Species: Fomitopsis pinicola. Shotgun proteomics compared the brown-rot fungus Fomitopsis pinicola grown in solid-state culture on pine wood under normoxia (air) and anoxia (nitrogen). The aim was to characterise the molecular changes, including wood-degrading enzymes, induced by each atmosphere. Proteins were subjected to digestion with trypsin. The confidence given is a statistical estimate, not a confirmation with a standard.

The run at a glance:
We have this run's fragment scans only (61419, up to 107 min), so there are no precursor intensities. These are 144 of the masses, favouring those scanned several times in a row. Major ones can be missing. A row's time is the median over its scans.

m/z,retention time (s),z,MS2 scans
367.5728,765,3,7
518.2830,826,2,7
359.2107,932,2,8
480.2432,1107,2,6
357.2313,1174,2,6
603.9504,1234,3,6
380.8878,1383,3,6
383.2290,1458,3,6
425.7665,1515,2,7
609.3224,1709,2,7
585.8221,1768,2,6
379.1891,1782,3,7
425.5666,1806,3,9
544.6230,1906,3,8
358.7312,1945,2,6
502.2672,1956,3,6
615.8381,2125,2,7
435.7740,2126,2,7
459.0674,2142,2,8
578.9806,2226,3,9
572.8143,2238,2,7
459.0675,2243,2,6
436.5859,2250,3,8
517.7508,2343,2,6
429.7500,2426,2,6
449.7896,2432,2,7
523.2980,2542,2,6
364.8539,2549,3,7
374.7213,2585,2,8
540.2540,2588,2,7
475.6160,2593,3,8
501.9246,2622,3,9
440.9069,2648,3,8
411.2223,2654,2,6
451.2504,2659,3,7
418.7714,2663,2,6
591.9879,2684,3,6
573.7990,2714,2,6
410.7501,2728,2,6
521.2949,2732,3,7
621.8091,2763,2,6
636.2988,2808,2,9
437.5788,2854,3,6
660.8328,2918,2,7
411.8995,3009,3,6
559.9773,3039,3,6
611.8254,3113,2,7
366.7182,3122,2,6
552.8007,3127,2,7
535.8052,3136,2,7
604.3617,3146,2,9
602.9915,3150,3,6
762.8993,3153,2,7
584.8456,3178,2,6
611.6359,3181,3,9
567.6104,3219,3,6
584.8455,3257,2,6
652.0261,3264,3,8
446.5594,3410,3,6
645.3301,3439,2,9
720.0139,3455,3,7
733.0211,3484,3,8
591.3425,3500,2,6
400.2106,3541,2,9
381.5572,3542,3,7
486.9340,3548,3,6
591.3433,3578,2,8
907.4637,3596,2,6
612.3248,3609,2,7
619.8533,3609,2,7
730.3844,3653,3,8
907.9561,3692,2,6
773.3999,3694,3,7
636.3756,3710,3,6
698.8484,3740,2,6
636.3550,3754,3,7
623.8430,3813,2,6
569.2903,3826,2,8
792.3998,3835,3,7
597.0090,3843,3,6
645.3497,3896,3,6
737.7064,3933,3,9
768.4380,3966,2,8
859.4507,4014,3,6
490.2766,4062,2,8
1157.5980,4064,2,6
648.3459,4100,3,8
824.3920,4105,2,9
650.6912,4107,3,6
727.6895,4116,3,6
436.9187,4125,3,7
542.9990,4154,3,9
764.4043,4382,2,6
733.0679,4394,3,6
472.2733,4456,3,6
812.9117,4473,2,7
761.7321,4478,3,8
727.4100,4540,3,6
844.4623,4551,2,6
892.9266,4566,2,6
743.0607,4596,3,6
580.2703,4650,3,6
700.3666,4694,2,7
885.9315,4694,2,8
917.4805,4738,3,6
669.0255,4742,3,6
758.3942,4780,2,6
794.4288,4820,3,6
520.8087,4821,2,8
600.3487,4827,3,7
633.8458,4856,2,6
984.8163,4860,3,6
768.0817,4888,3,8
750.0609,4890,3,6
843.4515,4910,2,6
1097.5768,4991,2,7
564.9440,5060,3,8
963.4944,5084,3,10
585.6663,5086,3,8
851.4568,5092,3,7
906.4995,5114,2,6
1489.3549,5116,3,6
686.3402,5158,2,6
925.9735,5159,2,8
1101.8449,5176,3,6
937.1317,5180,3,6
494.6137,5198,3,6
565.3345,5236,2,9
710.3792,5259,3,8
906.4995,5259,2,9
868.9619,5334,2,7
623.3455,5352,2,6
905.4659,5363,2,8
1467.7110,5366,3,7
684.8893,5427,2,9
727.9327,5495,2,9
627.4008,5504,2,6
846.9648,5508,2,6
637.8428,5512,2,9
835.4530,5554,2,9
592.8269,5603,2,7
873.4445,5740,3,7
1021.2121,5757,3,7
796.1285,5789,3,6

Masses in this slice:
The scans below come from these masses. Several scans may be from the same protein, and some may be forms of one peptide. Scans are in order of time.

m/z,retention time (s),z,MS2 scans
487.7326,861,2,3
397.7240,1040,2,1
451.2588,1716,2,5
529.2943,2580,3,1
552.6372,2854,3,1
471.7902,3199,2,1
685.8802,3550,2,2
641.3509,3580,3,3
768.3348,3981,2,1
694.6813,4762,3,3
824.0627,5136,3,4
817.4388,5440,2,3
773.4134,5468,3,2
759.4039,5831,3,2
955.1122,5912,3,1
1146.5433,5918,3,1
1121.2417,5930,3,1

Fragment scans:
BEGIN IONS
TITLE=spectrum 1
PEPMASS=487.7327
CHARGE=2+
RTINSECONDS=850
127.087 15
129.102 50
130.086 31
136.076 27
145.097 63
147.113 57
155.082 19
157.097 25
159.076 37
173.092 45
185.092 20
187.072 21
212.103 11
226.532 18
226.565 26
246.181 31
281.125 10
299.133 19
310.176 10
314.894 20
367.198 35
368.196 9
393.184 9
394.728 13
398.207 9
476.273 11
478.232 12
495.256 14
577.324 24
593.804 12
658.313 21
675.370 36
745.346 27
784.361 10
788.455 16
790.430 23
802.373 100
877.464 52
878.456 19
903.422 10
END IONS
Assignment: ATGSYQGYK [very strong, 99%]
Source protein: Fe2OG dioxygenase domain-containing protein (FOMPIDRAFT_1119271, S8FUY4, Fomitopsis schrenkii)
Assignments: y7 = 802.373; a2 = 145.097; y1 = 147.113; y1-H2O = 129.102; b2 = 173.092; internal-TG = 159.076; y3 = 367.198; y1-NH3 = 130.086; immonium Y = 136.076; y6 = 745.346; b2-H2O = 155.082; b4-H2O = 299.133; y4 = 495.256; y4-NH3 = 478.232; b3-H2O = 212.103; y7-H2O = 784.361; y8 = 903.422; y2 = 310.176

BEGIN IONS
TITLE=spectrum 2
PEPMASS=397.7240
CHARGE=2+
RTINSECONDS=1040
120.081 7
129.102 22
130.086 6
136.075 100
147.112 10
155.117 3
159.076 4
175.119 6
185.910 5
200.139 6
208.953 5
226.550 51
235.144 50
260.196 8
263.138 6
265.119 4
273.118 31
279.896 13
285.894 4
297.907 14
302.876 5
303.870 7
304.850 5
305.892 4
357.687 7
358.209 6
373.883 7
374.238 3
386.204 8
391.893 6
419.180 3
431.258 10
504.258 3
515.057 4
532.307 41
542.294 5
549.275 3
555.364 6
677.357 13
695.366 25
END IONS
Assignment: VYTGNIK [strong, 95%]
Source protein: Fe2OG dioxygenase domain-containing protein (FOMPIDRAFT_1119271, S8FUY4, Fomitopsis schrenkii)
Assignments: immonium Y = 136.075; a2 = 235.144; y5 = 532.307; internal-TGN = 273.118; y6 = 695.366; y1-H2O = 129.102; y6-H2O = 677.357; y1 = 147.112; y4 = 431.258; y2 = 260.196; internal-TGNI = 386.204; b2 = 263.138; y1-NH3 = 130.086; internal-TG = 159.076; internal-YT = 265.119; y3 = 374.238

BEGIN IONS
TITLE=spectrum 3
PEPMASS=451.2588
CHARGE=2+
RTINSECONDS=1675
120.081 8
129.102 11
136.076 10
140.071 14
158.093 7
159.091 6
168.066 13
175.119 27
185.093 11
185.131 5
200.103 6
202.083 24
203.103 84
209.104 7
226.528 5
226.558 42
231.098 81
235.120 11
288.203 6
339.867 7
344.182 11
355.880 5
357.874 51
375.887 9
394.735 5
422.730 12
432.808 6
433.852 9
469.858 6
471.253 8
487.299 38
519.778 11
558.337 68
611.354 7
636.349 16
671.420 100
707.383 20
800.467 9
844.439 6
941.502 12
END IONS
Assignment: TELAAQLR [very strong, 99%]
Source protein: Fe2OG dioxygenase domain-containing protein (FOMPIDRAFT_1119271, S8FUY4, Fomitopsis schrenkii)
Assignments: y6 = 671.420; a2 = 203.103; b2 = 231.098; y5 = 558.337; y4 = 487.299; y1 = 175.119; b3 = 344.182; y7 = 800.467; y1-NH3 = 158.093; y2 = 288.203; internal-AQ = 200.103
Further peaks fit a co-eluting peptide: SNIPPHAFGASVR (3+, m/z 451.57): b2 = 202.083; y6 = 636.349; y7 = 707.383; y8 = 844.439; y9 = 941.502

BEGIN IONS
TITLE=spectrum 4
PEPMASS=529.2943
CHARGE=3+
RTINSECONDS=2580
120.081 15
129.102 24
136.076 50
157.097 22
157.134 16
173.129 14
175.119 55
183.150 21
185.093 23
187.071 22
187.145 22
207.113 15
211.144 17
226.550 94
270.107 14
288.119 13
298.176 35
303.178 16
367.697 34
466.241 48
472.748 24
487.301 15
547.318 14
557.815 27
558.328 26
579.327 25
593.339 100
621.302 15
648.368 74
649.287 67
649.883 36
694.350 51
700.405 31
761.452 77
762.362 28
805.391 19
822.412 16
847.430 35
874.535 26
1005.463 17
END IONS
Assignment: ADTLAGRTELAAQLR [very strong, 99%]
Source protein: Fe2OG dioxygenase domain-containing protein (FOMPIDRAFT_1119271, S8FUY4, Fomitopsis schrenkii)
Assignments: y11++ = 593.339; y1 = 175.119; y12++ = 649.883; y13++ = 700.405; y10++ = 557.815; b2 = 187.071; y4 = 487.301; b3-H2O = 270.107; b3 = 288.119
Further peaks fit a co-eluting peptide: AYREEIQDLYQR (3+, m/z 528.60): y2 = 303.178; y3 = 466.241; y4 = 579.327; y5 = 694.350; y6 = 822.412; b8 = 1005.463

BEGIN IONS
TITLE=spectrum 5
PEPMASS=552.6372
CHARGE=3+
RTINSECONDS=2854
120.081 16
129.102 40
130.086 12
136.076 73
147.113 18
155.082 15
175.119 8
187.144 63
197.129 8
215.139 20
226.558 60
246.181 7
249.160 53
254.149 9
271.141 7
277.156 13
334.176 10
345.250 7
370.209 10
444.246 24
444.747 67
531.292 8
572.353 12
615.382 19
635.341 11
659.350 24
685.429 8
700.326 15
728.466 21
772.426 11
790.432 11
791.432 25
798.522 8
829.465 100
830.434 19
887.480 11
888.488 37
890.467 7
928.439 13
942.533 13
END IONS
Assignment: ERGVEEEVINGVVVK [strong, 90%]
Source protein: Fe2OG dioxygenase domain-containing protein (FOMPIDRAFT_1119271, S8FUY4, Fomitopsis schrenkii)
Assignments: y1-H2O = 129.102; y7 = 728.466; y6 = 615.382; y1 = 147.113; b6 = 700.326; b8 = 928.439; y1-NH3 = 130.086; y3 = 345.250; y2 = 246.181
Further peaks fit a co-eluting peptide: YLGLQENIR (2+, m/z 553.30): y1 = 175.119; b2 = 277.156; b3 = 334.176; y4 = 531.292; y5 = 659.350; y6 = 772.426; y8 = 942.533

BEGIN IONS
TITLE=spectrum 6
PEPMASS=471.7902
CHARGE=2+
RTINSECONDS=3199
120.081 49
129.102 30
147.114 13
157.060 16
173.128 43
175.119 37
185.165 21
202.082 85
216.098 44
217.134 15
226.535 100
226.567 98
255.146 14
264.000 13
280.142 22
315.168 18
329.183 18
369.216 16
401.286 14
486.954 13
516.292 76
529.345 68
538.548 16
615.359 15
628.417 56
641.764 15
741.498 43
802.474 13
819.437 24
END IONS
Assignment: SNLVQLIR [very strong, 99%]
Source protein: Ras GTPase-activating protein (DAEQUDRAFT_722076, A0A165T675, Daedalea quercina)
Assignments: b2 = 202.082; y4 = 529.345; y5 = 628.417; y6 = 741.498; y1 = 175.119; b3 = 315.168; y3 = 401.286

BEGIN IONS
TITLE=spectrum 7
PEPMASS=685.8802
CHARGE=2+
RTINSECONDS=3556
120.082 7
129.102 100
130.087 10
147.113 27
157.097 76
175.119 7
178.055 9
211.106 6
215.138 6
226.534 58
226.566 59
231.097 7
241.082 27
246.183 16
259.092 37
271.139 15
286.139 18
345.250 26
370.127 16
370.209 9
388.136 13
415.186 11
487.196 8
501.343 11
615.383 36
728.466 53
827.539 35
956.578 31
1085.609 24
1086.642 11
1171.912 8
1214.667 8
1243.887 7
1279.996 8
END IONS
Against scan 5, the neutral mass is about 285.14 Da lighter. Recurring here: scan 5's y1, y2, y3, y6 and y7. Shifted by that mass: that scan's b6 to 415.186 (b4 here).
Assignment: GVEEEVINGVVVK [very strong, 99%]
Source protein: Fe2OG dioxygenase domain-containing protein (FOMPIDRAFT_1119271, S8FUY4, Fomitopsis schrenkii)
Assignments: a2 = 129.102; b2 = 157.097; y7 = 728.466; internal-EE = 259.092; y6 = 615.383; y8 = 827.539; y9 = 956.578; internal-EE-H2O = 241.082; y1 = 147.113; y3 = 345.250; y10 = 1085.609; b3 = 286.139; y2 = 246.183; internal-EEE-H2O = 370.127; internal-NGV = 271.139; internal-EEE = 388.136; y5 = 501.343; b4 = 415.186; y1-NH3 = 130.087; internal-NGVV = 370.209; y11 = 1214.667; internal-EE-CO = 231.097

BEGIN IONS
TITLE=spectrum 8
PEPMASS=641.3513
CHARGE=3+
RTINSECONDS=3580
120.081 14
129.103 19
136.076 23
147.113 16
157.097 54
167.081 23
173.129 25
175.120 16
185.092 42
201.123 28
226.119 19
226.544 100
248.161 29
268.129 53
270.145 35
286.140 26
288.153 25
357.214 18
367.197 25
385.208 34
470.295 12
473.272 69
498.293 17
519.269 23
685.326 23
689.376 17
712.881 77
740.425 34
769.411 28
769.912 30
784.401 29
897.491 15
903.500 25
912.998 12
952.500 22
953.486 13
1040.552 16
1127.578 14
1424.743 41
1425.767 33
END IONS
Assignment: PSTVLPSLSHYVPAPQTK [very strong, 99%]
Source protein: Fe2OG dioxygenase domain-containing protein (FOMPIDRAFT_1119271, S8FUY4, Fomitopsis schrenkii)
Assignments: y13++ = 712.881; y4 = 473.272; a2 = 157.097; b3-H2O = 268.129; b2 = 185.092; y13 = 1424.743; internal-STV-H2O = 270.145; b4 = 385.208; y7 = 740.425; y2 = 248.161; internal-TV = 201.123; b3 = 286.140; y8 = 903.500; b4-H2O = 367.197; internal-TV-CO = 173.129; internal-STV = 288.153; b2-H2O = 167.081; internal-PSLSHY = 685.326; immonium Y = 136.076; y1-H2O = 129.103; internal-PQ = 226.119; a4 = 357.214; b5 = 498.293; y1 = 147.113; y9 = 1040.552; y10 = 1127.578; a5 = 470.295; y17++ = 912.998

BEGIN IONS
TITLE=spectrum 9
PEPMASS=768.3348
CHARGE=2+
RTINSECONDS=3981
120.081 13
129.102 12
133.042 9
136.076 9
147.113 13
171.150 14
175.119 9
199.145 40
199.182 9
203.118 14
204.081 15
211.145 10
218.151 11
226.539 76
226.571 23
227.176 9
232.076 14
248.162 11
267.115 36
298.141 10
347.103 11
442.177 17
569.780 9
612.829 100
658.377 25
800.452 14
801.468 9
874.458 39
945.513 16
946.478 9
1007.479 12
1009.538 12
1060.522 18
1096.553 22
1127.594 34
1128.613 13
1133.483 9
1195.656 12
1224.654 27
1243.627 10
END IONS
Assignment: C[Carbamidomethyl]ADEDAPTMLAWR [very strong, 99%]
Source protein: Fe2OG dioxygenase domain-containing protein (FOMPIDRAFT_1119271, S8FUY4, Fomitopsis schrenkii)
Assignments: y7 = 874.458; y9 = 1060.522; y8 = 945.513; a2 = 204.081; b2 = 232.076; b3 = 347.103; y1 = 175.119; a1 = 133.042

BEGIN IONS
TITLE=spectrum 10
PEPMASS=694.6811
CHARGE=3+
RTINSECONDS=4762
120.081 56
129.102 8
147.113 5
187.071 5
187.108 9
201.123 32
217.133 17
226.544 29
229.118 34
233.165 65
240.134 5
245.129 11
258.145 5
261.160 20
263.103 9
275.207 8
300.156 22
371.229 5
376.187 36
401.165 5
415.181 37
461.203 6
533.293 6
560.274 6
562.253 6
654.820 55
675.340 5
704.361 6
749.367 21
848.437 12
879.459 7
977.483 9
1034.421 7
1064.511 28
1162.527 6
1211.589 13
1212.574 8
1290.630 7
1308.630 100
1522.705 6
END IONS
Assignment: IFDIADVPFSEVSEEEKK [very strong, 99%]
Source protein: Fe2OG dioxygenase domain-containing protein (FOMPIDRAFT_1119271, S8FUY4, Fomitopsis schrenkii)
Assignments: y11 = 1308.630; a2 = 233.165; immonium F = 120.081; y11++ = 654.820; internal-DIAD = 415.181; b3 = 376.187; internal-DI = 229.118; internal-DI-CO = 201.123; y9 = 1064.511; internal-DIA = 300.156; y6 = 749.367; b2 = 261.160; internal-PF-CO = 217.133; y10 = 1211.589; y7 = 848.437; internal-PF = 245.129; internal-FD = 263.103; internal-VS = 187.108; y8 = 977.483; y1-H2O = 129.102; y2 = 275.207; y11-H2O = 1290.630; y4 = 533.293; y12++ = 704.361; internal-PFSE = 461.203; internal-PFSEV = 560.274; y1 = 147.113; b6 = 675.340; internal-AD = 187.071; y4-H2O++ = 258.145

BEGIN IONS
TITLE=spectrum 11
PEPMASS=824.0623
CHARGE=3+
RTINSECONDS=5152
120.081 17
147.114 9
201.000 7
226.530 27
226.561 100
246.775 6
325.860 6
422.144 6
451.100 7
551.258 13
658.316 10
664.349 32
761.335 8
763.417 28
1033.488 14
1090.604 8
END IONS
Assignment: HIDNALVVNAGDAM[Oxidation]DFLSGGFYK [strong, 90%]
Source protein: Fe2OG dioxygenase domain-containing protein (FOMPIDRAFT_1119271, S8FUY4, Fomitopsis schrenkii)
Assignments: b6 = 664.349; b7 = 763.417; immonium F = 120.081; y9 = 1033.488; b5 = 551.258; y6 = 658.316; y1 = 147.114

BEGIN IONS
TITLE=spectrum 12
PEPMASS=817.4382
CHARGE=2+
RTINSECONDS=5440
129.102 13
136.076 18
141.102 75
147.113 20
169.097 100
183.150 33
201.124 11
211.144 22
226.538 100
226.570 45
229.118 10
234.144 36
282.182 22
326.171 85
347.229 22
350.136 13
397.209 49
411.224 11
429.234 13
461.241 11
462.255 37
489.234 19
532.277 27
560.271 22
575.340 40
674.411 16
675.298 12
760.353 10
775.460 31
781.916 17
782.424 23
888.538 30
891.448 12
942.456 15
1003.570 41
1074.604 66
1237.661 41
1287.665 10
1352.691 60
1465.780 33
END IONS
Assignment: APLDYADLTVIDLSK [very strong, 99%]
Source protein: Fe2OG dioxygenase domain-containing protein (FOMPIDRAFT_1119271, S8FUY4, Fomitopsis schrenkii)
Assignments: b2 = 169.097; internal-PLD = 326.171; a2 = 141.102; y10 = 1074.604; y12 = 1352.691; b4 = 397.209; y11 = 1237.661; y9 = 1003.570; y5 = 575.340; y4 = 462.255; y2 = 234.144; y13 = 1465.780; internal-PL-CO = 183.150; y7 = 775.460; y8 = 888.538; a5 = 532.277; y14++ iso1 = 782.424; b3 = 282.182; internal-PL = 211.144; y3 = 347.229; b5 = 560.271; y1 = 147.113; internal-PLDY = 489.234; immonium Y = 136.076; y14++ = 781.916; y6 = 674.411; b9-H2O = 942.456; internal-DYA = 350.136; internal-DLTV = 429.234; y1-H2O = 129.102; internal-PLDYAD = 675.298; internal-TV = 201.124; b12 = 1287.665; internal-LD = 229.118

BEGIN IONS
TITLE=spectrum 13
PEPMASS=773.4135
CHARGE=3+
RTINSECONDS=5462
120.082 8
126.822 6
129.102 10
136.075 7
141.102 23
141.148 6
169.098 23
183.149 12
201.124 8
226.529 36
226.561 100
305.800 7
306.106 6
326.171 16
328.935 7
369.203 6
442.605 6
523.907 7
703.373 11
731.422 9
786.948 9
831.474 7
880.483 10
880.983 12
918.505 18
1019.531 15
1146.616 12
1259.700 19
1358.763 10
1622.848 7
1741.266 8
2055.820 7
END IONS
Against scan 12, the neutral mass is about 684.36 Da heavier. The peaks in common include that scan's b2. Moved by the same mass: scan 12's y1 to 831.474 (y8 here), y2 to 918.505 (y9 here), y4 to 1146.616 (y11 here), y5 to 1259.700 (y12 here), y6 to 1358.763 (y13 here).
Assignment: APLDYADLTVIDLSKADTLAGR [strong, 90%]
Source protein: Fe2OG dioxygenase domain-containing protein (FOMPIDRAFT_1119271, S8FUY4, Fomitopsis schrenkii)
Assignments: a2 = 141.102; b2 = 169.098; y12 = 1259.700; y9 = 918.505; internal-PLD = 326.171; y11 = 1146.616; y7 = 703.373; y13 = 1358.763; y15++ = 786.948; y8 = 831.474; immonium Y = 136.075

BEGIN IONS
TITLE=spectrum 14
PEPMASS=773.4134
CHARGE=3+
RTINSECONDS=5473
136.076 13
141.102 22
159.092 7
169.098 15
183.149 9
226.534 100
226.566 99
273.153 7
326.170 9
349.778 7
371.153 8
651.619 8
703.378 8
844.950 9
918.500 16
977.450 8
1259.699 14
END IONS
Same precursor as scan 13 and at about the same time. Recurring here: that scan's b2, y7, y9 and y12.
Assignment: APLDYADLTVIDLSKADTLAGR [weak, 60%]
Source protein: Fe2OG dioxygenase domain-containing protein (FOMPIDRAFT_1119271, S8FUY4, Fomitopsis schrenkii), if the peptide is right
Assignments: a2 = 141.102; y9 = 918.500; b2 = 169.098; y12 = 1259.699; immonium Y = 136.076; internal-PLD = 326.170; y7 = 703.378

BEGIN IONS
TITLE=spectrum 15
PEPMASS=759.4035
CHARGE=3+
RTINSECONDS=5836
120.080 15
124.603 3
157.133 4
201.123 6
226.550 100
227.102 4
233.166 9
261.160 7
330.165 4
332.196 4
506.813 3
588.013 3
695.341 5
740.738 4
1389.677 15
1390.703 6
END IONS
Assignment: LFALSLELPEDAFVNIHGYK [weak, 60%]
Source protein: Fe2OG dioxygenase domain-containing protein (FOMPIDRAFT_1119271, S8FUY4, Fomitopsis schrenkii), if the peptide is right
Assignments: immonium F = 120.080; y12 = 1389.677; a2 = 233.166; b2 = 261.160; y12++ = 695.341; b3 = 332.196; internal-SLE = 330.165

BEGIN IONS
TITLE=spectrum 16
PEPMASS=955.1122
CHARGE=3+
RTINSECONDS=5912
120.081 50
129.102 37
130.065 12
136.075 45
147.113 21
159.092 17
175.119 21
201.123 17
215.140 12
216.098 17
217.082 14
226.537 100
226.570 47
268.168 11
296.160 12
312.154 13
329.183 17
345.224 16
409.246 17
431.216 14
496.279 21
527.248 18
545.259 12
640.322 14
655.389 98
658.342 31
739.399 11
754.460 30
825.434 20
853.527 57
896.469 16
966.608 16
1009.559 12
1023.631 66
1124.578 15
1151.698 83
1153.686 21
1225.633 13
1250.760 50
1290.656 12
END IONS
Assignment: [Gln->pyro-Glu]-QAILSETGGGETTSC[Carbamidomethyl]YTDLASELSYVK [strong, 90%]
Source protein: cellulase (FOMPIDRAFT_100175, S8EE09, Fomitopsis schrenkii)
Assignments: immonium Y = 136.075; y1-H2O = 129.102; y1 = 147.113; b5 = 496.279; y7 = 825.434; b4 = 409.246; y8 = 896.469; y10 = 1124.578; y11 = 1225.633; y9 = 1009.559; b3 = 296.160; a3 = 268.168

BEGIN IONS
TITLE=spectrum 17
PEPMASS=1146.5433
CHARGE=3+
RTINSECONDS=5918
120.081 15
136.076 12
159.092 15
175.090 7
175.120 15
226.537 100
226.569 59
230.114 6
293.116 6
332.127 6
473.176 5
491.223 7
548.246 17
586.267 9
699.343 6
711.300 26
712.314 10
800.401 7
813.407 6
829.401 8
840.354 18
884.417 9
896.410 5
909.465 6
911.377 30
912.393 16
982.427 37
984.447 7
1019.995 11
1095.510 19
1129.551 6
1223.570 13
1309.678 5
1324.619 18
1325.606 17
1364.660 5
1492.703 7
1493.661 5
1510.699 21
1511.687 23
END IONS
Assignment: WNGDIIGQGGPTNAQFASIWTQLAAEYGSNDR [strong, 90%]
Source protein: cellulase (FOMPIDRAFT_100175, S8EE09, Fomitopsis schrenkii)
Assignments: y9 = 982.427; y8 = 911.377; y6 = 711.300; y13 = 1510.699; b11 = 1095.510; y7 = 840.354; y12 = 1324.619; y5 = 548.246; immonium W = 159.092; immonium F = 120.081; y1 = 175.120; y11 = 1223.570; immonium Y = 136.076; y18-H2O++ = 1019.995; b5 = 586.267; b8 = 884.417; y4 = 491.223; b15-NH3 = 1492.703; b6 = 699.343; internal-EY = 293.116; internal-TQ = 230.114; y13-NH3 = 1493.661; b4 = 473.176

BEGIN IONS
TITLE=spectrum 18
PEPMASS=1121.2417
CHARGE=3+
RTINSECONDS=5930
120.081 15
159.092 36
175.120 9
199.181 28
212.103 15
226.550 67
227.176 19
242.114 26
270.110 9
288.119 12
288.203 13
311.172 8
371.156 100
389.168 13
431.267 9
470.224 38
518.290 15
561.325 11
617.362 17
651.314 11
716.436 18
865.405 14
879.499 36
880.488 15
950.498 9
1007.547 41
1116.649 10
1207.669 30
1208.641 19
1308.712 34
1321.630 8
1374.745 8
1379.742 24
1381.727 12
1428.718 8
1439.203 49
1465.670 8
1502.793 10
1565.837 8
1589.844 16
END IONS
Assignment: IIFGLMNEPHDLTVSEWATSLQYVVTELR [strong, 90%]
Source protein: cellulase (FOMPIDRAFT_100175, S8EE09, Fomitopsis schrenkii)
Assignments: y8 = 1007.547; y7 = 879.499; immonium W = 159.092; y11 = 1308.712; y10 = 1207.669; a2 = 199.181; y12 = 1379.742; b2 = 227.176; y6 = 716.436; y5 = 617.362; immonium F = 120.081; y4 = 518.290; y2 = 288.203; y1 = 175.120; b4 = 431.267; y13 = 1565.837

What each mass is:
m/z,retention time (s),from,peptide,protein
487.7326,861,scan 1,ATGSYQGYK,Fe2OG dioxygenase domain-containing protein (S8FUY4)
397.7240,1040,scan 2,VYTGNIK,Fe2OG dioxygenase domain-containing protein (S8FUY4)
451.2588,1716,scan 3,TELAAQLR,Fe2OG dioxygenase domain-containing protein (S8FUY4)
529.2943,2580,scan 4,ADTLAGRTELAAQLR,Fe2OG dioxygenase domain-containing protein (S8FUY4)
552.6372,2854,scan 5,ERGVEEEVINGVVVK,Fe2OG dioxygenase domain-containing protein (S8FUY4)
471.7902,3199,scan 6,SNLVQLIR,Ras GTPase-activating protein (A0A165T675)
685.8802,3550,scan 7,GVEEEVINGVVVK,Fe2OG dioxygenase domain-containing protein (S8FUY4)
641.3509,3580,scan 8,PSTVLPSLSHYVPAPQTK,Fe2OG dioxygenase domain-containing protein (S8FUY4)
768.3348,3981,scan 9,C[Carbamidomethyl]ADEDAPTMLAWR,Fe2OG dioxygenase domain-containing protein (S8FUY4)
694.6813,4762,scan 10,IFDIADVPFSEVSEEEKK,Fe2OG dioxygenase domain-containing protein (S8FUY4)
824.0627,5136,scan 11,HIDNALVVNAGDAM[Oxidation]DFLSGGFYK,Fe2OG dioxygenase domain-containing protein (S8FUY4)
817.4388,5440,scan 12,APLDYADLTVIDLSK,Fe2OG dioxygenase domain-containing protein (S8FUY4)
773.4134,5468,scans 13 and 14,APLDYADLTVIDLSKADTLAGR,Fe2OG dioxygenase domain-containing protein (S8FUY4)
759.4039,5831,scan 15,LFALSLELPEDAFVNIHGYK (uncertain),"Fe2OG dioxygenase domain-containing protein (S8FUY4), if the peptide is right"
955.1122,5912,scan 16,[Gln->pyro-Glu]-QAILSETGGGETTSC[Carbamidomethyl]YTDLASELSYVK,cellulase (S8EE09)
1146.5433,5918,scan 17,WNGDIIGQGGPTNAQFASIWTQLAAEYGSNDR,cellulase (S8EE09)
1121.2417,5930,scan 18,IIFGLMNEPHDLTVSEWATSLQYVVTELR,cellulase (S8EE09)

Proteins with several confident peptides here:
- Scans 1, 2, 3, 4, 5, 7, 8, 9, 10, 11, 12 and 13: 12 peptides of Fe2OG dioxygenase domain-containing protein (FOMPIDRAFT_1119271, S8FUY4, Fomitopsis schrenkii). These scans cover residues 2-49, 73-106, 245-267, 318-330 and 346-360 of its 363 residues. Scans 14 and 15 may belong here too.
- Scans 16, 17 and 18: 3 peptides of cellulase (FOMPIDRAFT_100175, S8EE09, Fomitopsis schrenkii). These scans cover residues 120-180 and 263-289 of its 335 residues.